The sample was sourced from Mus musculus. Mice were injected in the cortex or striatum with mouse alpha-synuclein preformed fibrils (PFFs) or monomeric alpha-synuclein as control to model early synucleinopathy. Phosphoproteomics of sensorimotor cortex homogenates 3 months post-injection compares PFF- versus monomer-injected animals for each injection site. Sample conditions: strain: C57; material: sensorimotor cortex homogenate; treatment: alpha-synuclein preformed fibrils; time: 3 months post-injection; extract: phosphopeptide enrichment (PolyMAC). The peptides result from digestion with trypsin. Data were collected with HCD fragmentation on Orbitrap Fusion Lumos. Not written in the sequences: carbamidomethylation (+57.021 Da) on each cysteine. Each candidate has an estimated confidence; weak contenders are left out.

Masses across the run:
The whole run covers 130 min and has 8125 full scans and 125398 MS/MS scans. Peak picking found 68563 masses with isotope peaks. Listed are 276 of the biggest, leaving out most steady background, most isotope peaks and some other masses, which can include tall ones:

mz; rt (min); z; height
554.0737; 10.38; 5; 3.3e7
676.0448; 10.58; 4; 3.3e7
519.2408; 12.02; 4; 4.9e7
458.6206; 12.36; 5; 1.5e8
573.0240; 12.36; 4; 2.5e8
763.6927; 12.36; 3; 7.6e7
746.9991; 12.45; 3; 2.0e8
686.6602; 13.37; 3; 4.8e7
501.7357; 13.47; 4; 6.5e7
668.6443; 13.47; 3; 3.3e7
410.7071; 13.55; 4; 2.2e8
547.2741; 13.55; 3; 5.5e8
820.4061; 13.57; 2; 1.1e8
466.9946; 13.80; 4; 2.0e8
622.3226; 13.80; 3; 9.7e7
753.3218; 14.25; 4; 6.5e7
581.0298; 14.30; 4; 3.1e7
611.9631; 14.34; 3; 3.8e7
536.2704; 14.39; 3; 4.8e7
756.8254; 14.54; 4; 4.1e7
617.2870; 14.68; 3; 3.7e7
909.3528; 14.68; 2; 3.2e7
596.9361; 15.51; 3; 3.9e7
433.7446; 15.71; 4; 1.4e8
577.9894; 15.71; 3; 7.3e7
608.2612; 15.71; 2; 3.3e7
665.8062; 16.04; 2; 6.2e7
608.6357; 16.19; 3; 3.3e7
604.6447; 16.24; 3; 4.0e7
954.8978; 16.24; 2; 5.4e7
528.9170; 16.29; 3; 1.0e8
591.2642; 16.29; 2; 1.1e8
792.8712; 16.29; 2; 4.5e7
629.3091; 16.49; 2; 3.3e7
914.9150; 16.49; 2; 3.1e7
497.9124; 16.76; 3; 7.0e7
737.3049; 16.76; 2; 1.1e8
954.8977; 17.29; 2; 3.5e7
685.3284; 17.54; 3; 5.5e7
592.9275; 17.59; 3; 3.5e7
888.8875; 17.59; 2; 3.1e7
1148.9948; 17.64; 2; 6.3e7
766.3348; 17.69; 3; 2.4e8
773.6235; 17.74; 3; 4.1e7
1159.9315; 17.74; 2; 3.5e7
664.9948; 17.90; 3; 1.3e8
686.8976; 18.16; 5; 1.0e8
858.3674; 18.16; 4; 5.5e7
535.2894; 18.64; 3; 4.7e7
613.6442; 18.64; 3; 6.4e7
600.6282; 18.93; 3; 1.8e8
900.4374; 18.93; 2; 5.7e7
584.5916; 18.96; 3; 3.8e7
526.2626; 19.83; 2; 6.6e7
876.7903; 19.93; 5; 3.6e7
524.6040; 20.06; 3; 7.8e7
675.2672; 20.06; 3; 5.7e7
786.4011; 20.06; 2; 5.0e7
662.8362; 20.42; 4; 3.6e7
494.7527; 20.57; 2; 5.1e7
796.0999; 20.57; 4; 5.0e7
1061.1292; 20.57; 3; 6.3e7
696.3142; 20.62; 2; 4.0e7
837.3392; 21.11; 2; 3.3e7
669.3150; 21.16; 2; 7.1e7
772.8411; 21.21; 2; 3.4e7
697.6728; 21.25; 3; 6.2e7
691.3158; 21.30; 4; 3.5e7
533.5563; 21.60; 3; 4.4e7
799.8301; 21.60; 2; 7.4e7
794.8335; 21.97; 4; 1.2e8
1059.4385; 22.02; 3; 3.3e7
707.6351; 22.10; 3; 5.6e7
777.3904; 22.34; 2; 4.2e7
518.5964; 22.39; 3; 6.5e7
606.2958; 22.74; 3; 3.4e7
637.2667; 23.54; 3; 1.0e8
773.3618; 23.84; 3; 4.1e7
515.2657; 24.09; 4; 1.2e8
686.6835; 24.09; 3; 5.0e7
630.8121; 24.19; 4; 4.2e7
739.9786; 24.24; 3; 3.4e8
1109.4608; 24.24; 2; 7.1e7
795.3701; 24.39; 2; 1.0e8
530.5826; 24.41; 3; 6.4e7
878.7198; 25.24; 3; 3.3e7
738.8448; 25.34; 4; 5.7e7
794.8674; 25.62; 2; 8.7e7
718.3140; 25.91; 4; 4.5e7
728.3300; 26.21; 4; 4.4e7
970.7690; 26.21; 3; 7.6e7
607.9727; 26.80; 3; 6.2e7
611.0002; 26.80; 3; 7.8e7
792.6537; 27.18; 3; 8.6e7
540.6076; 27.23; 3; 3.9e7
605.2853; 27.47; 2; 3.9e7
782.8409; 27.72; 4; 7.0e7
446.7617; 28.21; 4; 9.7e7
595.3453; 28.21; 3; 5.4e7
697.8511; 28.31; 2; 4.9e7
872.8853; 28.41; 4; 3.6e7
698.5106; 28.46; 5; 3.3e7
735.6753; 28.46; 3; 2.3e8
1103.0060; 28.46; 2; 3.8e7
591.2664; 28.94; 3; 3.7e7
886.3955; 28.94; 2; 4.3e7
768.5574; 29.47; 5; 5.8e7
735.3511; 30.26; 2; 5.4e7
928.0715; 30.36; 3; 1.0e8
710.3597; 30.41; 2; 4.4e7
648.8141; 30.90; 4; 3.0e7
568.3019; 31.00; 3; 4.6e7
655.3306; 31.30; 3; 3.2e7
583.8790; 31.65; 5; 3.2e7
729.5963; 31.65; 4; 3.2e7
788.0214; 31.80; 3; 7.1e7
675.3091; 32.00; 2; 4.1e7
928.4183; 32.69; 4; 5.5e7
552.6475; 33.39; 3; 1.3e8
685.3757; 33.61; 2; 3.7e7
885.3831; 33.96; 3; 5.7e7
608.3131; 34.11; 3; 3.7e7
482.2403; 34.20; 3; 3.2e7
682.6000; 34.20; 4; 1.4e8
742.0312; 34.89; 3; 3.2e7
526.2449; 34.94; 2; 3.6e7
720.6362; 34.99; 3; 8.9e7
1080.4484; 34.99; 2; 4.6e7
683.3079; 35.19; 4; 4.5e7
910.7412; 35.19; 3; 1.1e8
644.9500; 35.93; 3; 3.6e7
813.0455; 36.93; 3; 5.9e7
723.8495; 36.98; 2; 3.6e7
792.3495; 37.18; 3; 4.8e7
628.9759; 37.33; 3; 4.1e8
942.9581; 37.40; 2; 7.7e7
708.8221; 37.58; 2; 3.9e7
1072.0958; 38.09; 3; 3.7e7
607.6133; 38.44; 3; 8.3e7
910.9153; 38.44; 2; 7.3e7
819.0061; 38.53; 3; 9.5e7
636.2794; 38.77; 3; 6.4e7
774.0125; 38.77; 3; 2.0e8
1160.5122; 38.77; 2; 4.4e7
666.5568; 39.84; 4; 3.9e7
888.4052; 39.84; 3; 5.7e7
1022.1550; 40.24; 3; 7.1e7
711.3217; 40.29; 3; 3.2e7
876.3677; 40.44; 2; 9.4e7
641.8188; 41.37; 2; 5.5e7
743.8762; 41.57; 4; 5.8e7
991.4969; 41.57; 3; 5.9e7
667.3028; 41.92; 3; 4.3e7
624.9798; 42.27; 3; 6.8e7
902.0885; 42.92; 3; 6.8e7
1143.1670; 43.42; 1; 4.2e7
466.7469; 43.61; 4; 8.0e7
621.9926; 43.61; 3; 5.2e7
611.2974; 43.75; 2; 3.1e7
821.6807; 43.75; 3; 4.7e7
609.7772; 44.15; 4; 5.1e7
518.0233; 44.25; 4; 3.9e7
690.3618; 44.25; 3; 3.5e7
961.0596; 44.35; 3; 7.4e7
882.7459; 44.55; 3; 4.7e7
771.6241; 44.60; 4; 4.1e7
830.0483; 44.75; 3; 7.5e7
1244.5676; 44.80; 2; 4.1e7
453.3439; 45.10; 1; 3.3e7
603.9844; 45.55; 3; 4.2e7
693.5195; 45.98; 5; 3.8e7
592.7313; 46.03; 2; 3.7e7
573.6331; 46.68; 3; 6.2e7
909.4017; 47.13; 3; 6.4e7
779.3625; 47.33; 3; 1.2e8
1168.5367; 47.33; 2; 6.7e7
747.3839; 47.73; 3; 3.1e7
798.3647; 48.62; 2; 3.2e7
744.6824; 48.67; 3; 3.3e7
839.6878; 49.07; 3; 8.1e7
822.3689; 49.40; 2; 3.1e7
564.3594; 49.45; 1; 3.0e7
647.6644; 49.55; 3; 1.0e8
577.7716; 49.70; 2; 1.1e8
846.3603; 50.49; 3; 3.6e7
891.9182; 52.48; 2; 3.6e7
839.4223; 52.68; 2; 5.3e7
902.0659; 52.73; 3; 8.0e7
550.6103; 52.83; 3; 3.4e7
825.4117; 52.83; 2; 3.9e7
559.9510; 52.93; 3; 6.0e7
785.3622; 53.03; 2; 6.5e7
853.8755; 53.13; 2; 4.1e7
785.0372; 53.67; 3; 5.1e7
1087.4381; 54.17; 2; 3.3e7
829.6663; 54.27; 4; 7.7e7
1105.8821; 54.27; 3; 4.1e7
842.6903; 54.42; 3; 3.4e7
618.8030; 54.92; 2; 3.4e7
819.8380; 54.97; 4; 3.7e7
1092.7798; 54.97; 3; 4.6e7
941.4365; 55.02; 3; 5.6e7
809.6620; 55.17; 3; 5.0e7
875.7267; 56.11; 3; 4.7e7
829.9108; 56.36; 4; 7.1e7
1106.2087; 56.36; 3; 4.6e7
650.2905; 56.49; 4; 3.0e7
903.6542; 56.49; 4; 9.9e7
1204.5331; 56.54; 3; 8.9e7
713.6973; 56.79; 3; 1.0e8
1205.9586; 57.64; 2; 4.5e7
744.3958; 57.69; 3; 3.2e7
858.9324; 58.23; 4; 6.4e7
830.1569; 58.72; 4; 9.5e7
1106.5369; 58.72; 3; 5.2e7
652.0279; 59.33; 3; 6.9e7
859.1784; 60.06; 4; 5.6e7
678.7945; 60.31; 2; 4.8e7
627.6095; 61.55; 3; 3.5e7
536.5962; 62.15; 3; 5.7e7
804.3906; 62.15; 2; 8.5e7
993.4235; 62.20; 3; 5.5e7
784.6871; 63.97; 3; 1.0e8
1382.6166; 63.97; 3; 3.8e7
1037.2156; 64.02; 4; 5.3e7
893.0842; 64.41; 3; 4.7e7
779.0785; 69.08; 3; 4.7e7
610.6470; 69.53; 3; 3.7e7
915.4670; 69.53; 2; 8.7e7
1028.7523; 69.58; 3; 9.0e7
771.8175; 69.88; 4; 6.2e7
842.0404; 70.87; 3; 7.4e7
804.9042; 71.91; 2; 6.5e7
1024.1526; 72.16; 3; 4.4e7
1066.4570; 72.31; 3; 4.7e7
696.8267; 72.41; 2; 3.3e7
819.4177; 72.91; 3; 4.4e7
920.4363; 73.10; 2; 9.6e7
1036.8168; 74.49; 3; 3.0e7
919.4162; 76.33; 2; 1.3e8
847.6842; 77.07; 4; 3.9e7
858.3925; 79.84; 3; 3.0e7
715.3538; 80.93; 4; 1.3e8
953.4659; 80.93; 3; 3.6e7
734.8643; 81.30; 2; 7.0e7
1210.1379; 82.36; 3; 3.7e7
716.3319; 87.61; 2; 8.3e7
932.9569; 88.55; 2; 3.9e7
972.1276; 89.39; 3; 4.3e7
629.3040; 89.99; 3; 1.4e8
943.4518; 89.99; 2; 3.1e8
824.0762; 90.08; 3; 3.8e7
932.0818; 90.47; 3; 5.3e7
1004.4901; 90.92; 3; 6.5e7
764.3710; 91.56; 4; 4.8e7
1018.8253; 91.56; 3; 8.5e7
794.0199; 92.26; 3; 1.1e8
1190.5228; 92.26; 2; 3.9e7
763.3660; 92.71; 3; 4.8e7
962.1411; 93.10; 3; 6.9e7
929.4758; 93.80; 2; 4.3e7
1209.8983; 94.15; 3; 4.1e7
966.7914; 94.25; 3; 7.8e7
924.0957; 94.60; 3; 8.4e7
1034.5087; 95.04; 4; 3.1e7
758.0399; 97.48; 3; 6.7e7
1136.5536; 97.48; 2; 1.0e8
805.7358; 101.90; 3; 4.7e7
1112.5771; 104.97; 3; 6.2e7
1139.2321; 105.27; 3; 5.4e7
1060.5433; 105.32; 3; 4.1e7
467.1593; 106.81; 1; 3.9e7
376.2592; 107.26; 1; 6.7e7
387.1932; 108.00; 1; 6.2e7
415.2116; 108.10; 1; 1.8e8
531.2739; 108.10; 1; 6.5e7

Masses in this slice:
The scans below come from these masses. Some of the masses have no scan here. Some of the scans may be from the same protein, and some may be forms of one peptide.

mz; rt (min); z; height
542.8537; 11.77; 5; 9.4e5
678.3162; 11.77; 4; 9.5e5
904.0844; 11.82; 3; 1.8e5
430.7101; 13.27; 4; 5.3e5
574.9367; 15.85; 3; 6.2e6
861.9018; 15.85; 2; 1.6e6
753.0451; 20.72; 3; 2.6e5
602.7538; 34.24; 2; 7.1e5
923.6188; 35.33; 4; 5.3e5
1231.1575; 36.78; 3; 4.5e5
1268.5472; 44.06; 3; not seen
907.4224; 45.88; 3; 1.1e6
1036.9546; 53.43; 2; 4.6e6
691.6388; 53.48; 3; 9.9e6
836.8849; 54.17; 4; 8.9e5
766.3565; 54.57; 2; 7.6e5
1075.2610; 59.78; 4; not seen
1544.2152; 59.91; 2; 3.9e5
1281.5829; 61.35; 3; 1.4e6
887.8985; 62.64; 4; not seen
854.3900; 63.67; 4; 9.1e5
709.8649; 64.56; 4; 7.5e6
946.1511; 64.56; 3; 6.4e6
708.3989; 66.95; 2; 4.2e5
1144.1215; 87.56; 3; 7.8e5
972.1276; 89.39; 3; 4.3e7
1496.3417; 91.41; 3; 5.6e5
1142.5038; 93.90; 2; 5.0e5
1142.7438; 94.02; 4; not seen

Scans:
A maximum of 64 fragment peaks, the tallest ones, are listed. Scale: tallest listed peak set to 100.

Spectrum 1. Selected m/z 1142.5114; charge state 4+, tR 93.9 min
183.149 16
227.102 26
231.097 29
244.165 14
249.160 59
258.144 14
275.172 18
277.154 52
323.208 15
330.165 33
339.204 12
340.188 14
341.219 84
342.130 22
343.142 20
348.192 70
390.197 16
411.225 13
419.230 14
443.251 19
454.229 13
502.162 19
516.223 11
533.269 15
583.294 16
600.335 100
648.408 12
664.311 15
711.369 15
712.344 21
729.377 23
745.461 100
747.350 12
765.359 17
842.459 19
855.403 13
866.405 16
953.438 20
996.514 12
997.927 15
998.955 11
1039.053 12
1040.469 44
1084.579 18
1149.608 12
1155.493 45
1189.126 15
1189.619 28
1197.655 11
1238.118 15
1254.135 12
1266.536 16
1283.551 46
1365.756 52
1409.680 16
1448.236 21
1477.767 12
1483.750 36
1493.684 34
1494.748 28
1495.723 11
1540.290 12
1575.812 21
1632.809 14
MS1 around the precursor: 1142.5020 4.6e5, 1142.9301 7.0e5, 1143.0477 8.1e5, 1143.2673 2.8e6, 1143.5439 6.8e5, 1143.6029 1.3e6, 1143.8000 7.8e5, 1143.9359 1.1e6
Labelled peaks: 533.269 [y4]; 664.311 [y5]; 747.350 [y13++]; 765.359 [y6]; 866.405 [y7]; 953.438 [y8]; 997.927 [y17++]; 1040.469 [y9]; 1155.493 [y10]; 1266.536 [y11-NH3]; 1283.551 [y11]; 1493.684 [y13]
Rank 1: EIAS(+79.97)PSS(+79.97)PVKVEVTITDQALESMPEDCPIQDSSTTMQTER (confidence 40%) / EIAS(+79.97)PS(+79.97)SPVKVEVTITDQALESMPEDCPIQDSSTTMQTER (confidence 10%) / EIASPS(+79.97)S(+79.97)PVKVEVTITDQALESMPEDCPIQDSSTTMQTER (confidence 5%) / EIAS(+79.97)PSSPVKVEVT(+79.97)ITDQALESMPEDCPIQDSSTTMQTER (confidence 5%)
The doubt is over which residue is modified.
Protein: Ankyrin-2 (Ank2, Q8C8R3), if the peptide is right
Likely also present: YIAIASTTVETAEPEKEVEPALELLEPIDQK (3+, m/z 1142.93): 275.172 [y2]; 277.154 [b2]; 348.192 [b3]; 390.197 [y3]; 600.335 [y5]; 729.377 [y6]; 842.459 [y7]; 1365.756 [y12]

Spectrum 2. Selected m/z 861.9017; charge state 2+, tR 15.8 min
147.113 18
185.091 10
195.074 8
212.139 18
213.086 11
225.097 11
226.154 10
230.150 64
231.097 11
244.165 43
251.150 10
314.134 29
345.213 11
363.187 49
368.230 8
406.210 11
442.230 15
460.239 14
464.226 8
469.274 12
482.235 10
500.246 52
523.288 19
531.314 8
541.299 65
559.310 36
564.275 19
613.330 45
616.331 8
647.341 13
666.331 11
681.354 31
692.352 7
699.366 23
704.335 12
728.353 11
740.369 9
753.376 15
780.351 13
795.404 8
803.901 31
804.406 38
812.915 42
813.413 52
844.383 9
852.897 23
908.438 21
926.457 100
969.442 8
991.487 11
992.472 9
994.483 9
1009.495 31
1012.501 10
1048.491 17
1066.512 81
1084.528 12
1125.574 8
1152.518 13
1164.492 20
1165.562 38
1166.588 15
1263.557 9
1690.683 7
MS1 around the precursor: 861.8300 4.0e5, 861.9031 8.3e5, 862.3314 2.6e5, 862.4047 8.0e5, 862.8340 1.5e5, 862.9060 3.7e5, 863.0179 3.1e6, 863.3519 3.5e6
Labelled peaks: 147.113 [y1]; 212.139 [int(TK-H2O)]; 213.086 [b2-H2O]; 225.097 [int(HS)]; 230.150 [int(TK)]; 231.097 [b2]; 251.150 [int(IH)]; 314.134 [b3-H2O]; 363.187 [y3]; 442.230 [b4-H2O]; 460.239 [b4]; 482.235 [y4-H2O]; 500.246 [y4]; 531.314 [a5]; 541.299 [b5-H2O]; 559.310 [b5]; 564.275 [int(PTDIH)]; 613.330 [y5]; 616.331 [b6]; 647.341 [y12-H3PO4++]; 699.366 [b7-H3PO4]; 728.353 [y6]; 812.915 [p-H3PO4++]; 813.413 [p-H3PO4++ 13C]; 852.897 [p-H2O++]; 908.438 [y8-H2O]; 926.457 [y8]; 1009.495 [y9-H3PO4]; 1012.501 [b10-H3PO4]; 1066.512 [y10-H3PO4]; 1125.574 [b11-H3PO4]; 1164.492 [y10]; 1263.557 [y11]
Rank 1: ETTKVGT(+79.97)PTDIHSEK (confidence 99%)
Protein: Ankyrin-2 (Ank2, Q8C8R3)

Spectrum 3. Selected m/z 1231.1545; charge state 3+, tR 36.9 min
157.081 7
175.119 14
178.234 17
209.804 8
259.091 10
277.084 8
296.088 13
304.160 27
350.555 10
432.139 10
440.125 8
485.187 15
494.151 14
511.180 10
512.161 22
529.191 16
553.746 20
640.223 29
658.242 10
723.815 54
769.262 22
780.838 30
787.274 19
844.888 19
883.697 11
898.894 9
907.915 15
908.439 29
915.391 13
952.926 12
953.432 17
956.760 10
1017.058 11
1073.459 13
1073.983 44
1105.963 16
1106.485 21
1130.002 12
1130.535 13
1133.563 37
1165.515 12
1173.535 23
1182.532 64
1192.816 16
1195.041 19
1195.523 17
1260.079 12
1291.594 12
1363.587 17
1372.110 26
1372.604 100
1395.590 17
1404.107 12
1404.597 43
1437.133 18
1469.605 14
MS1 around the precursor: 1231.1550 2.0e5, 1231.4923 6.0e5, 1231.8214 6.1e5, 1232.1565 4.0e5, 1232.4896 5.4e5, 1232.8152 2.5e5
Labelled peaks: 175.119 [y1]; 304.160 [y2]; 485.187 [int(EPEE)]; 553.746 [y8++]; 658.242 [b6-H3PO4]; 723.815 [y11++]; 780.838 [y12++]; 787.274 [b7-H3PO4]; 844.888 [y13++]; 952.926 [y15++]; 953.432 [y15++ 13C]; 1106.485 [y8]; 1372.110 [y23-CH4SO++]; 1395.590 [y23-NH3++]; 1404.107 [y23++]
Rank 1: ESES(+79.97)DQEPEEEIGM(+15.99)TSEKNPQDEQERMEER (confidence 50%) / ES(+79.97)ESDQEPEEEIGM(+15.99)TSEKNPQDEQERMEER (confidence 40%)
The doubt is over which residue is modified.
Protein: a variant or close relative of Ankyrin-2 (Ank2, Q8C8R3)

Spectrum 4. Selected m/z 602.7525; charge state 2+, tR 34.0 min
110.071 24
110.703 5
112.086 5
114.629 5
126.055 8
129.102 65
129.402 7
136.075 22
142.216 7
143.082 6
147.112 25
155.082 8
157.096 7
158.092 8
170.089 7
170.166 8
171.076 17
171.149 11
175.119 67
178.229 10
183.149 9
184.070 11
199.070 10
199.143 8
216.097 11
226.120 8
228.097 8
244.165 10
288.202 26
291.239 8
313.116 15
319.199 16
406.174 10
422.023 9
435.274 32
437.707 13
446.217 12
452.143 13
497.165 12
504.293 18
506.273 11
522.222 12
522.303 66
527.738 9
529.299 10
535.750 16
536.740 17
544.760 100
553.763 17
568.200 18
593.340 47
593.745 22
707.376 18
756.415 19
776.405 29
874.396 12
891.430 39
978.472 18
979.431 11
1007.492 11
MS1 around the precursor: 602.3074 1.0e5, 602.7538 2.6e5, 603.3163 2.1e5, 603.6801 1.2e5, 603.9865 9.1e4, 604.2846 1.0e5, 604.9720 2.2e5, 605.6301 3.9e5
Labelled peaks: 112.086 [R-NH3 immonium]; 158.092 [y1-NH3]; 175.119 [y1]; 199.070 [b2-NH3]; 216.097 [b2]; 288.202 [y2]; 313.116 [b3-H2O]; 435.274 [y3]; 446.217 [y8-H3PO4++]; 504.293 [y4-H2O]; 522.303 [y4]; 553.763 [p-H3PO4++]; 593.340 [y5]; 593.745 [p-H2O++]; 707.376 [y6]; 776.405 [y7-H3PO4]; 891.430 [y8-H3PO4]
Rank 1: QSDS(+79.97)NASFLR (confidence 99%)
Protein: a variant or close relative of Ankyrin-2 (Ank2, Q8C8R3)

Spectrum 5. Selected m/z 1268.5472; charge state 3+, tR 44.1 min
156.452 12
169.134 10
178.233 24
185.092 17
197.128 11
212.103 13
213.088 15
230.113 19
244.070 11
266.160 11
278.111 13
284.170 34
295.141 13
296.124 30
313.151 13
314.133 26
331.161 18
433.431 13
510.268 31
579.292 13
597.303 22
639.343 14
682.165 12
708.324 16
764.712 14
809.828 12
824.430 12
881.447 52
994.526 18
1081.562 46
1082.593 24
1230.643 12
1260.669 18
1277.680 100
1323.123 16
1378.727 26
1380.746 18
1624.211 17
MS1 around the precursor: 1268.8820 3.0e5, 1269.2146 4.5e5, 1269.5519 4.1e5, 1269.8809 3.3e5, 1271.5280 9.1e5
Labelled peaks: 169.134 [int(PV-CO)]; 185.092 [int(PS)]; 197.128 [int(PV)]; 212.103 [int(TQ-H2O)]; 213.088 [b2-H2O]; 230.113 [int(TQ)]; 266.160 [y2-H2O]; 284.170 [y2]; 295.141 [int(QSP-H2O)]; 313.151 [int(QSP)]; 314.133 [b3-H2O]; 331.161 [int(TTQ)]; 510.268 [y4]; 579.292 [y5-H2O]; 597.303 [y5]; 639.343 [y12++]; 708.324 [y6-NH3]; 824.430 [y7]; 881.447 [y8]; 994.526 [y9]; 1081.562 [y10]; 1260.669 [y12-NH3]; 1277.680 [y12]; 1378.727 [y13]; 1624.211 [y30++]
Rank 1: ETTQPETCDGHGCETVS(+79.97)PSNSATPVSLGVQSPEHK (confidence 40%) / ETTQPETCDGHGCETVSPS(+79.97)NSATPVSLGVQSPEHK (confidence 10%) / ETTQPETCDGHGCETVSPSNS(+79.97)ATPVSLGVQSPEHK (confidence 10%) / ETTQPETCDGHGCET(+79.97)VSPSNSATPVSLGVQSPEHK (confidence 5%)
The doubt is over which residue is modified.
Protein: Ankyrin-2 (Ank2, Q8C8R3), if the peptide is right

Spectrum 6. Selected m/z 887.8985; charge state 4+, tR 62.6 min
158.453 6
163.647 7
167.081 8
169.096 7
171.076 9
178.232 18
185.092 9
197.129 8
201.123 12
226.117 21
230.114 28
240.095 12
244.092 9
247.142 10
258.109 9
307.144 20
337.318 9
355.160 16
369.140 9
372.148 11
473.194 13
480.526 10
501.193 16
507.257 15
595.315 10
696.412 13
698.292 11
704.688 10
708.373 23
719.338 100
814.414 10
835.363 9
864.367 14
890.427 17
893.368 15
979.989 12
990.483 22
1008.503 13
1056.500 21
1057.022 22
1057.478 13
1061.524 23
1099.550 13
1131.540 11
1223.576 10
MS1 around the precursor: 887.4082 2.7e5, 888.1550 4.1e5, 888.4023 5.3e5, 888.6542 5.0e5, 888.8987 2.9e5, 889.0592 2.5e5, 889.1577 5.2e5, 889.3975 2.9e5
Labelled peaks: 197.129 [int(VP)]; 201.123 [int(VT)]; 226.117 [int(PQ)]; 230.114 [b2]; 240.095 [int(QE-H2O)]; 244.092 [int(QD)]; 258.109 [int(QE)]; 307.144 [y2]; 355.160 [int(PGAE)]; 372.148 [int(QDQ)]; 473.194 [b4]; 501.193 [int(DQQE)]; 507.257 [y4]; 595.315 [y11++]; 704.688 [y20+++]; 719.338 [y6]; 893.368 [b7]; 990.483 [y9]; 1056.500 [y20++]; 1061.524 [y10]
Rank 1: TQDQQEYYVTT(+79.97)PGAEVEDPQKATAVPDSLCK (confidence 55%) / TQDQQEYYVT(+79.97)TPGAEVEDPQKATAVPDSLCK (confidence 15%) / TQDQQEYY(+79.97)VTTPGAEVEDPQKATAVPDSLCK (confidence 10%) / TQDQQEY(+79.97)YVTTPGAEVEDPQKATAVPDSLCK (confidence 5%)
The doubt is over which residue is modified.
Protein: Ankyrin-2 (Ank2, Q8C8R3)

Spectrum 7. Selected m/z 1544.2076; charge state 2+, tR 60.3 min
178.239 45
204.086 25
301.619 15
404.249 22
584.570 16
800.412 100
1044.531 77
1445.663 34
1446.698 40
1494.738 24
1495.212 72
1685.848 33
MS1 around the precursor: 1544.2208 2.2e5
Labelled peaks: 404.249 [y4]; 800.412 [y8]; 1044.531 [y10]; 1494.738 [p-H3PO4++]; 1685.848 [y16]
Rank 1: TQSESETQESLT(+79.97)PSEVTKPFPPSDASVK isolated at M+1 (confidence 15%) / T(+79.97)QSESETQESLTPSEVTKPFPPSDASVK isolated at M+1 (confidence 10%) / TQSESETQES(+79.97)LTPSEVTKPFPPSDASVK isolated at M+1 (confidence 10%) / TQSES(+79.97)ETQESLTPSEVTKPFPPSDASVK isolated at M+1 (confidence 10%)
The doubt is over which residue is modified.
Protein: Ankyrin-2 (Ank2, Q8C8R3), if the peptide is right

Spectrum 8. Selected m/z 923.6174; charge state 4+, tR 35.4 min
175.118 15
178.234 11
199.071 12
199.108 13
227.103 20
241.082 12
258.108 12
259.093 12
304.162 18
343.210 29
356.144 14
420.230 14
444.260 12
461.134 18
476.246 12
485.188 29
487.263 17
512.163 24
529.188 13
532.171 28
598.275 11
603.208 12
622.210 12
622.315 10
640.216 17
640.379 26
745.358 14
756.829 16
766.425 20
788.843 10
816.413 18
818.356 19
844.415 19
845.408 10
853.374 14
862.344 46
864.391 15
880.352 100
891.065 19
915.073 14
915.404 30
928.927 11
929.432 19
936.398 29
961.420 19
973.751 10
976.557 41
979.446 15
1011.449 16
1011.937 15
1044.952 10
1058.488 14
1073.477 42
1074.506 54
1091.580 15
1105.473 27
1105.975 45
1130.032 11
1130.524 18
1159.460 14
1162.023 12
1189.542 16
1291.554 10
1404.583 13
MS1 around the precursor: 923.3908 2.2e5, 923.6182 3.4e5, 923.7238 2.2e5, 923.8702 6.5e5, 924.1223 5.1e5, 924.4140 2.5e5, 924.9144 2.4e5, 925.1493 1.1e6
Labelled peaks: 175.118 [y1]; 199.071 [b2-H3PO4]; 304.162 [y2]; 788.843 [y12++]; 936.398 [y23+++]; 979.446 [y16-CH4SO++]; 1011.449 [y16++]; 1058.488 [y8-CH4SO]; 1073.477 [y18-CH4SO++]; 1105.473 [y18++]; 1105.975 [y18++ 13C]; 1162.023 [y19++]
Rank 1: ES(+79.97)ESDQEPEEEIGMTSEKNPQDEQERM(+15.99)EER (confidence 50%) / ESES(+79.97)DQEPEEEIGMTSEKNPQDEQERM(+15.99)EER (confidence 35%)
The doubt is over which residue is modified.
Protein: a variant or close relative of Ankyrin-2 (Ank2, Q8C8R3)

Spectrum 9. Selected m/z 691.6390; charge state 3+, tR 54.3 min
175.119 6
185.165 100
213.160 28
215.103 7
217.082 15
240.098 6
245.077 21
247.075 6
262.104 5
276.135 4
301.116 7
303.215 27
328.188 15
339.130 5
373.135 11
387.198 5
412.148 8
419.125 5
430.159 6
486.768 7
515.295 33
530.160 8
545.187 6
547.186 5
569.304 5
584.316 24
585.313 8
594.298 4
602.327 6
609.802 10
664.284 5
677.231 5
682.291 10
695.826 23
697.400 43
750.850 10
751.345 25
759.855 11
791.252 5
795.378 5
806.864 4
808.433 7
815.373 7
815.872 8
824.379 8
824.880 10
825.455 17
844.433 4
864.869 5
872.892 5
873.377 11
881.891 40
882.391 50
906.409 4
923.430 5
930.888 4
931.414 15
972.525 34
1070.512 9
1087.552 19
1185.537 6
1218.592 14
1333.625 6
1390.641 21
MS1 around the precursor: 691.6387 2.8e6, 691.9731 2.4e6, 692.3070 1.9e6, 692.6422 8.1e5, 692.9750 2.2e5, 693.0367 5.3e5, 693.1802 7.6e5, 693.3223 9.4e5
Labelled peaks: 185.165 [a2]; 213.160 [b2]; 215.103 [int(VD)]; 217.082 [int(DE-CO)]; 245.077 [int(DE)]; 247.075 [int(DM)]; 276.135 [int(FQ)]; 301.116 [int(QGD)]; 303.215 [y2]; 328.188 [b3]; 373.135 [int(DEQ)]; 419.125 [int(GDMD)]; 430.159 [int(DEQG)]; 486.768 [y8-H3PO4++]; 515.295 [y4]; 584.316 [y5-H3PO4]; 609.802 [y10-H3PO4++]; 664.284 [y5-H2O]; 682.291 [y5]; 695.826 [y12-H3PO4++]; 697.400 [y6-H3PO4]; 759.855 [y13-H3PO4++]; 795.378 [y6]; 824.379 [y14-H3PO4++]; 824.880 [y14-H3PO4++ 13C]; 825.455 [y7-H3PO4]; 873.377 [y14++]; 881.891 [y15-H3PO4++]; 882.391 [y15-H3PO4++ 13C]; 906.409 [y7-NH3]; 923.430 [y7]; 930.888 [y15++]; 931.414 [y16-H3PO4++]; 972.525 [y8-H3PO4]; 1070.512 [y8]; 1087.552 [y9-H3PO4]; 1185.537 [y9]; 1218.592 [y10-H3PO4]; 1333.625 [y11-H3PO4]; 1390.641 [y12-H3PO4]
Rank 1: IVDEQGDMDFQIS(+79.97)PDRK (confidence 99%)
Protein: Ankyrin-2 (Ank2, Q8C8R3)

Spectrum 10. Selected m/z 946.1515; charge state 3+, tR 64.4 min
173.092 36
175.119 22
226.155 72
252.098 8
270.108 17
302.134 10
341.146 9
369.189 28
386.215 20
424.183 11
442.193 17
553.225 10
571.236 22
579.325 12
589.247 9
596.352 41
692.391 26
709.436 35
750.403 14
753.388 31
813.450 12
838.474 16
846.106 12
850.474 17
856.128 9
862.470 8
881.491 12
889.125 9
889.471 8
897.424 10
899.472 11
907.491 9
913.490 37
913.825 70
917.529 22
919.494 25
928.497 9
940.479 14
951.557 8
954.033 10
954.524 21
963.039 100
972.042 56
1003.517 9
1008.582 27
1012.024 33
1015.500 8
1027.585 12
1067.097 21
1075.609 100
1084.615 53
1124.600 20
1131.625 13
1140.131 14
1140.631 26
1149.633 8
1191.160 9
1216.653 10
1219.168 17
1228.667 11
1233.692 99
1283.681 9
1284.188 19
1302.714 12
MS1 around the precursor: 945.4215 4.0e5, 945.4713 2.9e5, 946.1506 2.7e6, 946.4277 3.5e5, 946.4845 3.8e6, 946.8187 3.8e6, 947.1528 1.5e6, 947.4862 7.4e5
Labelled peaks: 173.092 [b2]; 175.119 [y1]; 226.155 [int(PK)]; 302.134 [b3]; 341.146 [b4-H2O]; 369.189 [y3-NH3]; 386.215 [y3]; 442.193 [b5-H2O]; 571.236 [b6-H2O]; 579.325 [y5-NH3]; 589.247 [b6]; 596.352 [y5]; 709.436 [y6]; 753.388 [b15-H3PO4++]; 838.474 [y7]; 850.474 [y16-H3PO4++]; 899.472 [y16++]; 913.490 [p-H3PO4+++]; 913.825 [p-H3PO4+++ 13C]; 940.479 [p-NH3+++]; 951.557 [y8]; 963.039 [y18-H3PO4++]; 1003.517 [y18-NH3++]; 1008.582 [y9]; 1012.024 [y18++]; 1075.609 [y20-H3PO4++]; 1124.600 [y20++]; 1140.131 [y21-H3PO4++]; 1140.631 [y21-H3PO4++ 13C]; 1219.168 [y23-H3PO4++]; 1233.692 [y11]; 1283.681 [y24-H3PO4++]; 1284.188 [y24-H3PO4++ 13C]; 1302.714 [y12-H3PO4]
Rank 1: TAEGTEPKPQGAIRS(+79.97)PQGLELPLPNR (confidence 99%)
Protein: Ankyrin-2 (Ank2, Q8C8R3)

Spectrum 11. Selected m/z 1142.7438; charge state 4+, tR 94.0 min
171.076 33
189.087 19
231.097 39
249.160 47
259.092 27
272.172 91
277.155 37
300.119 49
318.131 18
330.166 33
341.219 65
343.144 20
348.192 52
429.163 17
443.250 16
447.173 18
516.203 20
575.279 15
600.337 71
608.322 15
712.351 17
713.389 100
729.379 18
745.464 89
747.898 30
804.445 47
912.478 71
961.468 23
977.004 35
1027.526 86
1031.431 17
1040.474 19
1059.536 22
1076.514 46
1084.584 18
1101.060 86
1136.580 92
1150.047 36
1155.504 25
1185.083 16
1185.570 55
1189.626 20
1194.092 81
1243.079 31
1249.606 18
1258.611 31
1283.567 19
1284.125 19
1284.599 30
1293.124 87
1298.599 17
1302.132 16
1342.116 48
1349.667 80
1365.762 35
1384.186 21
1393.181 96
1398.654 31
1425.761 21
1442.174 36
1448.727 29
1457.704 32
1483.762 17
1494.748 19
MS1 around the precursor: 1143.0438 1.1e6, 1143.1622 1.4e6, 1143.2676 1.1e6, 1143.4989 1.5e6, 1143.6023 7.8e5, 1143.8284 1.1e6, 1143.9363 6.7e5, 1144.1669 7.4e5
Labelled peaks: 1040.474 [y9]; 1155.504 [y10]; 1283.567 [y11]
Rank 1: EIAS(+79.97)PSS(+79.97)PVKVEVTITDQALESMPEDCPIQDSSTTMQTER isolated at M+1 (confidence 20%) / EIAS(+79.97)PS(+79.97)SPVKVEVTITDQALESMPEDCPIQDSSTTMQTER isolated at M+1 (confidence 5%)
The doubt is over which residue is modified.
Protein: Ankyrin-2 (Ank2, Q8C8R3), if the peptide is right

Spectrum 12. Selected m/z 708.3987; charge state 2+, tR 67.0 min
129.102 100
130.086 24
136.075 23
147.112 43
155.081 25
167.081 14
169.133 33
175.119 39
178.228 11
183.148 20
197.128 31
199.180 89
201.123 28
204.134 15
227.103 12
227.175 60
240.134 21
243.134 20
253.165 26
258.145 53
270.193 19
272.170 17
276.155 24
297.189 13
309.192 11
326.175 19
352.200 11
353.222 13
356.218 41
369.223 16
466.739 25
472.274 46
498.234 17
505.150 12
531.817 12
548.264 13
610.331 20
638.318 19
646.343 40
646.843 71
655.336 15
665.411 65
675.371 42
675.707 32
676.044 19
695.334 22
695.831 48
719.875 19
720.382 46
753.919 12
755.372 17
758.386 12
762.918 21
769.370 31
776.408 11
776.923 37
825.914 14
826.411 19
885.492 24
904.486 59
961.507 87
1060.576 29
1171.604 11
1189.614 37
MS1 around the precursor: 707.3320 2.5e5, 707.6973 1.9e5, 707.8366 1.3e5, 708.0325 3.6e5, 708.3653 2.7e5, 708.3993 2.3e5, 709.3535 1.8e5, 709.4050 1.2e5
Labelled peaks: 129.102 [y1-H2O]; 130.086 [y1-NH3]; 147.112 [y1]; 199.180 [a2]; 204.134 [y2]; 227.175 [b2]; 356.218 [b3]; 904.486 [y9]; 961.507 [y10]; 1060.576 [y11]; 1171.604 [y12-H2O]; 1189.614 [y12]
Rank 1: LIEVGPSGAQFLGK (confidence 90%)
Protein: a variant or close relative of Ankyrin-2 (Ank2, Q8C8R3)

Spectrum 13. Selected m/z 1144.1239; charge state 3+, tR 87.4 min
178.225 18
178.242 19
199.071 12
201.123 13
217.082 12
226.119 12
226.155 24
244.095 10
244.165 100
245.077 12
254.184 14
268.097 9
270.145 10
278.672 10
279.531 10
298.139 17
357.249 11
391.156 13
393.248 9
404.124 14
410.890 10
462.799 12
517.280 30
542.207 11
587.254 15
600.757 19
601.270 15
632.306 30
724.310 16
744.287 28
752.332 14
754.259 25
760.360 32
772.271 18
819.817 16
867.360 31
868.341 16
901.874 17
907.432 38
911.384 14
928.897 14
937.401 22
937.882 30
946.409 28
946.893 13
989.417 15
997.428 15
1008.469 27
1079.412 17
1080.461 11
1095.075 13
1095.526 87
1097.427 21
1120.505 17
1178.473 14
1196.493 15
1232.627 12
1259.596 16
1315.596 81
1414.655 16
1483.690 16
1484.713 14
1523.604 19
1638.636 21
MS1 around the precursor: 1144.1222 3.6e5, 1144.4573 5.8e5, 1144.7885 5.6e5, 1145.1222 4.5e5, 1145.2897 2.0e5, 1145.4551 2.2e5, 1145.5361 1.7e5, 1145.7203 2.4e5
Labelled peaks: 199.071 [b2-H2O]; 217.082 [b2]; 226.155 [y2-H2O]; 244.165 [y2]; 245.077 [int(ED)]; 357.249 [y3]; 404.124 [int(QDC)]; 517.280 [y4]; 632.306 [y5]; 754.259 [b7-H2O]; 760.360 [y6]; 772.271 [b7]; 819.817 [b15-H3PO4++]; 907.432 [y7]; 1008.469 [y8]; 1079.412 [b10-H2O]; 1095.526 [y9]; 1097.427 [b10]; 1178.473 [b11-H2O]; 1196.493 [b11]; 1315.596 [y11]; 1414.655 [y12]; 1483.690 [y13-H3PO4]; 1523.604 [b14-H3PO4]; 1638.636 [b15-H3PO4]
Rank 1: ESESSDHPPMVS(+79.97)EEDIS(+79.97)VGYSTFQDCLPK (confidence 98%)
Protein: Ankyrin-2 (Ank2, Q8C8R3)

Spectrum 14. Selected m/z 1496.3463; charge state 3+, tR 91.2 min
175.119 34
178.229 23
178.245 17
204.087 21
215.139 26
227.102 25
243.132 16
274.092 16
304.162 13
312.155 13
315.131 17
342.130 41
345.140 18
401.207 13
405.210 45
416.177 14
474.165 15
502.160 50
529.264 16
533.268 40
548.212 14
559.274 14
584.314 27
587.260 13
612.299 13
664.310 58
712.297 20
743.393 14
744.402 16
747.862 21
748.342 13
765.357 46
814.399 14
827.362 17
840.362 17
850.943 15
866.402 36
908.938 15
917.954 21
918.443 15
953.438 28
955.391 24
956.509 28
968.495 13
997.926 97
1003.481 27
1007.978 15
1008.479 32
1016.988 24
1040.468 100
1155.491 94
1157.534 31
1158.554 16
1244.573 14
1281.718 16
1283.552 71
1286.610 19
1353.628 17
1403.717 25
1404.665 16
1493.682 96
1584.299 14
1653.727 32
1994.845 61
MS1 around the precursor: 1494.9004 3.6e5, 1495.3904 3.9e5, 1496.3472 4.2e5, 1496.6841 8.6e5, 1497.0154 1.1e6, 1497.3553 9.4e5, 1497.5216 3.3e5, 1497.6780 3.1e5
Labelled peaks: 175.119 [y1]; 215.139 [a2]; 227.102 [int(PE)]; 243.132 [b2]; 304.162 [y2]; 315.131 [int(DQA)]; 342.130 [int(PED)]; 345.140 [int(TDQ)]; 401.207 [b4]; 405.210 [y3]; 416.177 [int(TDQA)]; 502.160 [int(PEDC)]; 533.268 [y4]; 548.212 [int(PSS(+79.97)PV)]; 664.310 [y5]; 712.297 [int(PEDCPI)]; 765.357 [y6]; 827.362 [y14++]; 866.402 [y7]; 908.938 [b17-NH3++]; 953.438 [y8]; 997.926 [y17++]; 1007.978 [b19-H2O++]; 1008.479 [b19-NH3++]; 1016.988 [b19++]; 1040.468 [y9]; 1155.491 [y10]; 1158.554 [b11-NH3]; 1283.552 [y11]; 1286.610 [b12-H2O]; 1493.682 [y13]; 1653.727 [y14]; 1994.845 [y17]
Rank 1: EIASPSS(+79.97)PVKVEVTITDQALESMPEDCPIQDSSTTMQTER (confidence 60%) / EIAS(+79.97)PSSPVKVEVTITDQALESMPEDCPIQDSSTTMQTER (confidence 15%) / EIASPS(+79.97)SPVKVEVTITDQALESMPEDCPIQDSSTTMQTER (confidence 15%)
The doubt is over which residue is modified.
Protein: Ankyrin-2 (Ank2, Q8C8R3)

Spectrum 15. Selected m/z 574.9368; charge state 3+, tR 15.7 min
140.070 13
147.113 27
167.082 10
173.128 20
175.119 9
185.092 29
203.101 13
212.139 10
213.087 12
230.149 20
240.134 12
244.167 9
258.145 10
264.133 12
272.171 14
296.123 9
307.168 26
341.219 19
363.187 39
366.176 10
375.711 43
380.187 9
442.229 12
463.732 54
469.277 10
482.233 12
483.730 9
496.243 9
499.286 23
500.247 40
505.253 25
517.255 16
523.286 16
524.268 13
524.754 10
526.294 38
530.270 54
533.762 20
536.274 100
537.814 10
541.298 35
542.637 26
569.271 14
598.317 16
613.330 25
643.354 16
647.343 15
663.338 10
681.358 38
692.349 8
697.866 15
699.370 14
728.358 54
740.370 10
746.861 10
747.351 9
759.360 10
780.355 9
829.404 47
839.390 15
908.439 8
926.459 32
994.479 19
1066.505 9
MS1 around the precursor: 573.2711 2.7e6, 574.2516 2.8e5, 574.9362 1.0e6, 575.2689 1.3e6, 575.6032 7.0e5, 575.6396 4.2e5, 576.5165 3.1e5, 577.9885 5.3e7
Same neutral mass as scan 2, at another charge and at about the same time. The peaks in common include that scan's y1, y3, y4, y5, y6 and y8.
Labelled peaks: 147.113 [y1]; 203.101 [a2]; 212.139 [int(TK-H2O)]; 213.087 [b2-H2O]; 230.149 [int(TK)]; 258.145 [y2-H2O]; 307.168 [y5++]; 363.187 [y3]; 366.176 [int(DIH)]; 442.229 [b4-H2O]; 463.732 [y8++]; 482.233 [y4-H2O]; 500.247 [y4]; 505.253 [y9-H3PO4++]; 533.762 [y10-H3PO4++]; 541.298 [b5-H2O]; 598.317 [b6-H2O]; 613.330 [y5]; 647.343 [y12-H3PO4++]; 697.866 [y13-H3PO4++]; 699.370 [b7-H3PO4]; 728.358 [y6]; 746.861 [y13++]; 829.404 [y7]; 908.439 [y8-H2O]; 926.459 [y8]
Rank 1: ETTKVGT(+79.97)PTDIHSEK (confidence 99%)
Protein: Ankyrin-2 (Ank2, Q8C8R3)

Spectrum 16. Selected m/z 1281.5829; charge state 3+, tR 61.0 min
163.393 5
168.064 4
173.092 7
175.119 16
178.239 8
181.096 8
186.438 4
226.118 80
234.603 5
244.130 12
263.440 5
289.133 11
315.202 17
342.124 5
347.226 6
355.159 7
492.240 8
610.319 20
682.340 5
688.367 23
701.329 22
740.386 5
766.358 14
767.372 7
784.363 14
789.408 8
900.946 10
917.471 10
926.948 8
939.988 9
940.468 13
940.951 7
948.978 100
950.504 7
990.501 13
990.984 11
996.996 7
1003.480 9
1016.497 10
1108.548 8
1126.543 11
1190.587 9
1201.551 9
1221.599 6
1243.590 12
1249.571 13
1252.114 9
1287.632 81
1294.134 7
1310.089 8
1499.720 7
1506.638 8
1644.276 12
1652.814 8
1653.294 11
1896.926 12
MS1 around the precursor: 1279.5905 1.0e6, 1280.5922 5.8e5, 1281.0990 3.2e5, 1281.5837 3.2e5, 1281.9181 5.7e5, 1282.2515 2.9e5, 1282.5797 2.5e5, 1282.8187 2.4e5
Labelled peaks: 173.092 [b2]; 175.119 [y1]; 226.118 [b3-H2O]; 244.130 [b3]; 289.133 [int(CK)]; 492.240 [y4]; 610.319 [int(PPEGTK)]; 688.367 [y6]; 701.329 [int(PDSLCK)]; 789.408 [y7]; 917.471 [y8]; 939.988 [y17-H2O++]; 940.468 [y17-NH3++]; 948.978 [y17++]; 990.501 [y18-H3PO4++]; 1126.543 [b11-H3PO4]; 1190.587 [y10]; 1287.632 [y11]; 1310.089 [y23++]; 1896.926 [y17]
Rank 1: ATAVPDSLCKT(+79.97)PEDIST(+79.97)PPEGTKPCLQTPVTSER (confidence 50%) / ATAVPDS(+79.97)LCKTPEDIST(+79.97)PPEGTKPCLQTPVTSER (confidence 30%)
The doubt is over which residue is modified.
Protein: Ankyrin-2 (Ank2, Q8C8R3), if the peptide is right

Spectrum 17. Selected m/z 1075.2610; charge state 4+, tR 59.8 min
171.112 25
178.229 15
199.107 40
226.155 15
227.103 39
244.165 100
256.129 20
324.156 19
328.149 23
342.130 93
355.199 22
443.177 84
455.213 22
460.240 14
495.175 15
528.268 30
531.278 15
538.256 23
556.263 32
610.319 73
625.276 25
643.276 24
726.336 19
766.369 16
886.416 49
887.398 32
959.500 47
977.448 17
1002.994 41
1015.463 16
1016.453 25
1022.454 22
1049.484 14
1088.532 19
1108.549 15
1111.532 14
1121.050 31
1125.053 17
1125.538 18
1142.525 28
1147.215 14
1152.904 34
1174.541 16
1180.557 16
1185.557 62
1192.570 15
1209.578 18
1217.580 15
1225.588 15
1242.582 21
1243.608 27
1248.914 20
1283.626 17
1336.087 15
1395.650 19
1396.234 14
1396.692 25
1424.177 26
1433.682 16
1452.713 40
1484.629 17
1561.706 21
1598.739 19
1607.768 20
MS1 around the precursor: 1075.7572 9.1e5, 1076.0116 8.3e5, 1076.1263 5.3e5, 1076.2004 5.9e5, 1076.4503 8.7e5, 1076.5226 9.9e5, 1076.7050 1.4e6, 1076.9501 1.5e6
Labelled peaks: 171.112 [a2]; 199.107 [b2]; 226.155 [y2-H2O]; 227.103 [int(PE)]; 244.165 [y2]; 324.156 [int(PPE)]; 328.149 [b3]; 342.130 [int(PED)]; 355.199 [y3-H2O]; 443.177 [b4]; 455.213 [int(PEDI)]; 460.240 [y4]; 528.268 [a5]; 531.278 [y5]; 538.256 [b5-H2O]; 556.263 [b5]; 610.319 [int(PPEGTK)]; 625.276 [b6-H2O]; 726.336 [b7-H2O]; 886.416 [y8]; 1015.463 [y9]; 1049.484 [b10-H2O]; 1125.053 [y21-NH3++]; 1185.557 [y32+++]; 1242.582 [y11]; 1424.177 [y26-H3PO4++]; 1433.682 [b14-NH3]; 1452.713 [y13]; 1607.768 [y29-NH3++]
Rank 1: TPEDISTPPEGTKPCLQT(+79.97)PVTSERGSPIVQEPEEASEPK (confidence 30%) / TPEDISTPPEGTKPCLQTPVTSERGS(+79.97)PIVQEPEEASEPK (confidence 25%) / TPEDIST(+79.97)PPEGTKPCLQTPVTSERGSPIVQEPEEASEPK (confidence 15%) / TPEDISTPPEGTKPCLQTPVTS(+79.97)ERGSPIVQEPEEASEPK (confidence 5%)
The doubt is over which residue is modified.
Protein: Ankyrin-2 (Ank2, Q8C8R3), if the peptide is right

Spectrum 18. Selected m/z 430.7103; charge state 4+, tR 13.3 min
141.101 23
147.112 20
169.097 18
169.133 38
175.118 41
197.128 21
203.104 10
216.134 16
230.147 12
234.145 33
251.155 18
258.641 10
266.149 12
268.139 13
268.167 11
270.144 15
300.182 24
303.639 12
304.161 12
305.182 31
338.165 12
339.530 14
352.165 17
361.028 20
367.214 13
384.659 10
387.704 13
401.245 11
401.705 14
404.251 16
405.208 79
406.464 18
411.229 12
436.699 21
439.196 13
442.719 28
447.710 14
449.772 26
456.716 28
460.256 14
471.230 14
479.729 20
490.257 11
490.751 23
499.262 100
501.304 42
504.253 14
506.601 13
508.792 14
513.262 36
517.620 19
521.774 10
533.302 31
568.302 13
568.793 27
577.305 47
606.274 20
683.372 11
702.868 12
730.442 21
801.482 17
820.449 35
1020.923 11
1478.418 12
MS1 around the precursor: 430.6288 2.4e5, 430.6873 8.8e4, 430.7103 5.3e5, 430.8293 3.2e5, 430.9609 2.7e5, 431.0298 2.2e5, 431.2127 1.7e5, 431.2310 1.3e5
Labelled peaks: 175.118 [y1]; 203.104 [y3++]; 216.134 [y5+++]; 258.641 [y4-NH3++]; 303.639 [b5-H3PO4++]; 304.161 [y2]; 339.530 [y9+++]; 352.165 [b6-H3PO4++]; 367.214 [y6++]; 401.705 [b7-H3PO4++]; 405.208 [y3]; 460.256 [y8++]; 508.792 [y9++]; 533.302 [y4]; 606.274 [b5-H3PO4]; 820.449 [y7]
Rank 1: NERHS(+79.97)PVSSLKTER (confidence 99%)
Protein: Ankyrin-2 (Ank2, Q8C8R3)

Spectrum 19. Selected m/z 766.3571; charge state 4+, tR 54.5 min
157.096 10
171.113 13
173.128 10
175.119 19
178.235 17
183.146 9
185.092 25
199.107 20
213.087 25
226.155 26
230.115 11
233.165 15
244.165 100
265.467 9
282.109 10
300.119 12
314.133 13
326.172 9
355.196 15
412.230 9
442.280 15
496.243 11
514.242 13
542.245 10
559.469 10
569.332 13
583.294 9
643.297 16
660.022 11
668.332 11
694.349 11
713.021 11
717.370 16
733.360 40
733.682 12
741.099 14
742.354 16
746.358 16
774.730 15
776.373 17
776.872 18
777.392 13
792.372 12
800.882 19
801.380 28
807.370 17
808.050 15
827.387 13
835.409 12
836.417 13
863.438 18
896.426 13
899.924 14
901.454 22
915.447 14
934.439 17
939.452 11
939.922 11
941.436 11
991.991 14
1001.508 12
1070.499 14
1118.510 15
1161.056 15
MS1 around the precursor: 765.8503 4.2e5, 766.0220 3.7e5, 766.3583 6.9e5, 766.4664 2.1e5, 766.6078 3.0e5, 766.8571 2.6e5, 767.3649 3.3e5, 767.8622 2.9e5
Labelled peaks: 171.113 [a2]; 199.107 [b2]; 226.155 [y2-H2O]; 244.165 [y2]; 282.109 [int(PDS-H2O)]; 300.119 [int(PDS)]; 314.133 [b3]; 326.172 [int(PVE)]; 355.196 [y3-H2O]; 496.243 [b5-H2O]; 514.242 [b5]; 542.245 [int(PDSLE)]; 569.332 [y5]; 643.297 [b6]; 792.372 [y14-NH3++]; 800.882 [y14++]; 801.380 [y14++ 13C]; 827.387 [b8]; 835.409 [y15-H3PO4++]; 899.924 [y16-H3PO4++]; 1161.056 [y21-H3PO4++]
Rank 1: TPDSLEPSPLKES(+79.97)PCRDSLESSPVEPK isolated at M+1 (confidence 75%) / TPDSLEPS(+79.97)PLKESPCRDSLESSPVEPK isolated at M+1 (confidence 5%)
The doubt is over which residue is modified.
Protein: Ankyrin-2 (Ank2, Q8C8R3), if the peptide is right

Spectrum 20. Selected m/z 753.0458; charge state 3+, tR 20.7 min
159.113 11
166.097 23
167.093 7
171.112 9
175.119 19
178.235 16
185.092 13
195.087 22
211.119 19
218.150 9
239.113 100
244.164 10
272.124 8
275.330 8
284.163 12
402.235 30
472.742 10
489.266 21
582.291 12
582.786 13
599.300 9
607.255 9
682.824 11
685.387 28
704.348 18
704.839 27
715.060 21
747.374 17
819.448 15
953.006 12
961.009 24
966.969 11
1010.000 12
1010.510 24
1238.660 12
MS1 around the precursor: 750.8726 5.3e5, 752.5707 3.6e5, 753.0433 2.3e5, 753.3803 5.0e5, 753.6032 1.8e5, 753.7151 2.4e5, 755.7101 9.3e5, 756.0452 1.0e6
Labelled peaks: 185.092 [int(SP)]; 211.119 [a2]; 218.150 [y2]; 239.113 [b2]; 272.124 [int(SPS)]; 284.163 [int(PVS)]; 402.235 [y4]; 489.266 [y5]; 582.786 [b11++]; 685.387 [y7]; 747.374 [p-NH3+++]; 819.448 [y16-H3PO4++]
Rank 1: HTPVSPSSKNEKLS(+79.97)PVSPSAK (confidence 90%)
Protein: Ankyrin-2 (Ank2, Q8C8R3)

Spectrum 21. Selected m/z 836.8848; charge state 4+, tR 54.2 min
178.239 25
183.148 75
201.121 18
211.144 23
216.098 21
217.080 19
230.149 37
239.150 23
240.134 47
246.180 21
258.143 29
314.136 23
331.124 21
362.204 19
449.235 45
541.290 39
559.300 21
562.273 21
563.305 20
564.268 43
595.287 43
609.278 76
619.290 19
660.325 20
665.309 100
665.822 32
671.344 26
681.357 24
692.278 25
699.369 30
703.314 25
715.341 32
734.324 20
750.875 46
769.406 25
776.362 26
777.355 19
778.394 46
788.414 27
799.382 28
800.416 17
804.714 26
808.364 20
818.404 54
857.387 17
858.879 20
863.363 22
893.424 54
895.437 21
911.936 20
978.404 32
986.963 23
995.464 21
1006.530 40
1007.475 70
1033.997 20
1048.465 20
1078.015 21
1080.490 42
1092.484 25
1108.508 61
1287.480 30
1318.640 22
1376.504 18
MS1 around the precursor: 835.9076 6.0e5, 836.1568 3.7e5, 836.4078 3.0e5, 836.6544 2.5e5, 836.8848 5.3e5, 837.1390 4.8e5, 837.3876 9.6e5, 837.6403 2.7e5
Labelled peaks: 258.143 [y2-NH3]; 314.136 [b3-H2O]; 331.124 [int(TND)]; 362.204 [y3]; 449.235 [y4]; 541.290 [b5-H2O]; 559.300 [b5]; 564.268 [y5]; 665.309 [y6]; 699.369 [b7-H3PO4]; 778.394 [y7]; 893.424 [y8]; 978.404 [b9-NH3]; 995.464 [b9]; 1007.475 [y9]; 1108.508 [y10]; 1318.640 [y12]
Rank 1: ETTKVGT(+79.97)PTDIHS(+79.97)EKELPITNDITDSSQK (confidence 35%) / ETTKVGT(+79.97)PT(+79.97)DIHSEKELPITNDITDSSQK (confidence 20%) / ET(+79.97)TKVGTPTDIHS(+79.97)EKELPITNDITDSSQK (confidence 10%) / ET(+79.97)TKVGTPT(+79.97)DIHSEKELPITNDITDSSQK (confidence 5%)
The doubt is over which residue is modified.
Protein: Ankyrin-2 (Ank2, Q8C8R3), if the peptide is right

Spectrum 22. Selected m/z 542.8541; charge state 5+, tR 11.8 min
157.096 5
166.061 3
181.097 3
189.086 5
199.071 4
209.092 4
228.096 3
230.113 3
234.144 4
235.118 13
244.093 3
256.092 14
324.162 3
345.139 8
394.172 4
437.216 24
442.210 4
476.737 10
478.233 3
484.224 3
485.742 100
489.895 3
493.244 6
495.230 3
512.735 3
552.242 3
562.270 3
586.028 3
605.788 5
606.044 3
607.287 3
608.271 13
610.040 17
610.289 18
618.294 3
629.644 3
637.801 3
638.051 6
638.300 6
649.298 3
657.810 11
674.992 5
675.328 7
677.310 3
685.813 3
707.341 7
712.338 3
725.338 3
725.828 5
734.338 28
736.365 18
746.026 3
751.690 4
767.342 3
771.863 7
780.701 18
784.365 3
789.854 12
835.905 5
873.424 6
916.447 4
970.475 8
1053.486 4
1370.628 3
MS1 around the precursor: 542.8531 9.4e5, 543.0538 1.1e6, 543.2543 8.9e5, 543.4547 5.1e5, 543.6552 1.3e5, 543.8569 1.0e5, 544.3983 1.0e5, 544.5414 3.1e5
Labelled peaks: 189.086 [int(ST)]; 230.113 [int(TQ)]; 234.144 [y2]; 235.118 [int(PH)]; 244.093 [int(QD)]; 256.092 [b3-H2O]; 324.162 [y8+++]; 345.139 [int(TQD)]; 394.172 [y3]; 437.216 [y7++]; 476.737 [y8-H2O++]; 485.742 [y8++]; 493.244 [y4]; 552.242 [int(PSTEH)]; 607.287 [y10++]; 608.271 [y5]; 657.810 [y11++]; 674.992 [y17+++]; 675.328 [y17+++ 13C]; 707.341 [y12++]; 736.365 [y6]; 751.690 [y19+++]; 771.863 [y13++]; 780.701 [y20+++]; 835.905 [y14++]; 873.424 [y7]; 970.475 [y8]
Rank 1: GSEPSTEHSQKEVTQDPHKDVCSK (confidence 99%)
Protein: Ankyrin-2 (Ank2, Q8C8R3)

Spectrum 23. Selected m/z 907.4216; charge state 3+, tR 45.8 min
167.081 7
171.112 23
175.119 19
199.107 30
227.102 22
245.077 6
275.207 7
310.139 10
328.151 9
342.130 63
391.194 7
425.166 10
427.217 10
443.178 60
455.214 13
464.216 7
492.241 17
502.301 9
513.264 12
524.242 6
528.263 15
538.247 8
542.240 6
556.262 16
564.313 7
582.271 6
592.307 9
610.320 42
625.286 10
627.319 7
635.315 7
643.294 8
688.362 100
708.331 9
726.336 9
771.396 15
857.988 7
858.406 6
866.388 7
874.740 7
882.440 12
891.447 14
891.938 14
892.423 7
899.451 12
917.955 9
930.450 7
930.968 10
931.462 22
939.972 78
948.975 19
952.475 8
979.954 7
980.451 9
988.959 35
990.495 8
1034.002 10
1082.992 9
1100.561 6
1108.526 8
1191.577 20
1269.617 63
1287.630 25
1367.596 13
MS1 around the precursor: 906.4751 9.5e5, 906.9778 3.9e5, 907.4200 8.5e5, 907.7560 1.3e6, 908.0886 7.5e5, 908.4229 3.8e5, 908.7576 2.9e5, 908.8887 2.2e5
Labelled peaks: 171.112 [a2]; 175.119 [y1]; 199.107 [b2]; 227.102 [int(PE)]; 245.077 [int(ED)]; 310.139 [b3-H2O]; 328.151 [b3]; 342.130 [int(PED)]; 391.194 [y3]; 425.166 [b4-H2O]; 443.178 [b4]; 455.214 [int(PEDI)]; 492.241 [y4]; 513.264 [int(PEGTK)]; 528.263 [a5]; 538.247 [b5-H2O]; 556.262 [b5]; 610.320 [int(PPEGTK)]; 625.286 [b6-H2O]; 635.315 [y11-H3PO4++]; 643.294 [b6]; 688.362 [y6]; 726.336 [b7-H2O]; 771.396 [y7-H3PO4]; 891.447 [y16-H3PO4++]; 899.451 [y8-H3PO4]; 939.972 [y17-H3PO4++]; 979.954 [y17-H2O++]; 980.451 [y17-NH3++]; 988.959 [y17++]; 990.495 [y18-H3PO4++]; 1034.002 [y19-H3PO4++]; 1082.992 [y19++]; 1269.617 [y11-H3PO4]; 1367.596 [y11]
Rank 1: TPEDISTPPEGTKPCLQT(+79.97)PVTSER (confidence 99%)
Protein: Ankyrin-2 (Ank2, Q8C8R3)

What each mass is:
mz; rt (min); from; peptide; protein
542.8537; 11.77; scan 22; GSEPSTEHSQKEVTQDPHKDVCSK; Ank2
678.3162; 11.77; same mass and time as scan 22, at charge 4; GSEPSTEHSQKEVTQDPHKDVCSK; Ank2
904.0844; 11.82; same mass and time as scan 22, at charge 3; GSEPSTEHSQKEVTQDPHKDVCSK; Ank2
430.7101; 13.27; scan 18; NERHS(+79.97)PVSSLKTER; Ank2
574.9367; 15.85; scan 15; ETTKVGT(+79.97)PTDIHSEK; Ank2
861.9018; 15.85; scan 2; ETTKVGT(+79.97)PTDIHSEK; Ank2
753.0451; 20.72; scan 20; HTPVSPSSKNEKLS(+79.97)PVSPSAK; Ank2
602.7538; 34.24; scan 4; QSDS(+79.97)NASFLR; a variant or close relative of Ank2
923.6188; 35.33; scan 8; ES(+79.97)ESDQEPEEEIGMTSEKNPQDEQERM(+15.99)EER (site uncertain); a variant or close relative of Ank2
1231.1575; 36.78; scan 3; ESES(+79.97)DQEPEEEIGM(+15.99)TSEKNPQDEQERMEER (site uncertain); a variant or close relative of Ank2
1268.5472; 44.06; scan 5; ETTQPETCDGHGCETVS(+79.97)PSNSATPVSLGVQSPEHK (only a guess); Ank2, if the peptide is right
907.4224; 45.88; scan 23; TPEDISTPPEGTKPCLQT(+79.97)PVTSER; Ank2
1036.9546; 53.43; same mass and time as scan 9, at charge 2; IVDEQGDMDFQIS(+79.97)PDRK; Ank2
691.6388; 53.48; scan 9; IVDEQGDMDFQIS(+79.97)PDRK; Ank2
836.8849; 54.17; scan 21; ETTKVGT(+79.97)PTDIHS(+79.97)EKELPITNDITDSSQK (only a guess); Ank2, if the peptide is right
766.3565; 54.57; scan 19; TPDSLEPSPLKES(+79.97)PCRDSLESSPVEPK isolated at M+1 (uncertain); Ank2, if the peptide is right
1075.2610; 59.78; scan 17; TPEDISTPPEGTKPCLQT(+79.97)PVTSERGSPIVQEPEEASEPK (only a guess); Ank2, if the peptide is right
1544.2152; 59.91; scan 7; TQSESETQESLT(+79.97)PSEVTKPFPPSDASVK isolated at M+1 (only a guess); Ank2, if the peptide is right
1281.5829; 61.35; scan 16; ATAVPDSLCKT(+79.97)PEDIST(+79.97)PPEGTKPCLQTPVTSER (uncertain); Ank2, if the peptide is right
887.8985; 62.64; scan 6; TQDQQEYYVTT(+79.97)PGAEVEDPQKATAVPDSLCK (site uncertain); Ank2
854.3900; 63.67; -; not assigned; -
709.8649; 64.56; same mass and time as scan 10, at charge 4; TAEGTEPKPQGAIRS(+79.97)PQGLELPLPNR; Ank2
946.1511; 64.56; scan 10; TAEGTEPKPQGAIRS(+79.97)PQGLELPLPNR; Ank2
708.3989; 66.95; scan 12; LIEVGPSGAQFLGK; a variant or close relative of Ank2
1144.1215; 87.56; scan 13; ESESSDHPPMVS(+79.97)EEDIS(+79.97)VGYSTFQDCLPK; Ank2
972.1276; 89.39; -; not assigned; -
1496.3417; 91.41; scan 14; EIASPSS(+79.97)PVKVEVTITDQALESMPEDCPIQDSSTTMQTER (site uncertain); Ank2
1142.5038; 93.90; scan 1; EIAS(+79.97)PSS(+79.97)PVKVEVTITDQALESMPEDCPIQDSSTTMQTER (only a guess); Ank2, if the peptide is right
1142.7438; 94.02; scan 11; EIAS(+79.97)PSS(+79.97)PVKVEVTITDQALESMPEDCPIQDSSTTMQTER isolated at M+1 (only a guess); Ank2, if the peptide is right

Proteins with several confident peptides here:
- Scans 2, 3, 4, 6, 8, 9, 10, 12, 13, 14, 15, 18, 20, 22 and 23: 13 peptides of Ankyrin-2 (Ank2, Q8C8R3) or of its close relatives. Scans 1, 5, 7, 11, 16, 17, 19 and 21 may belong here too.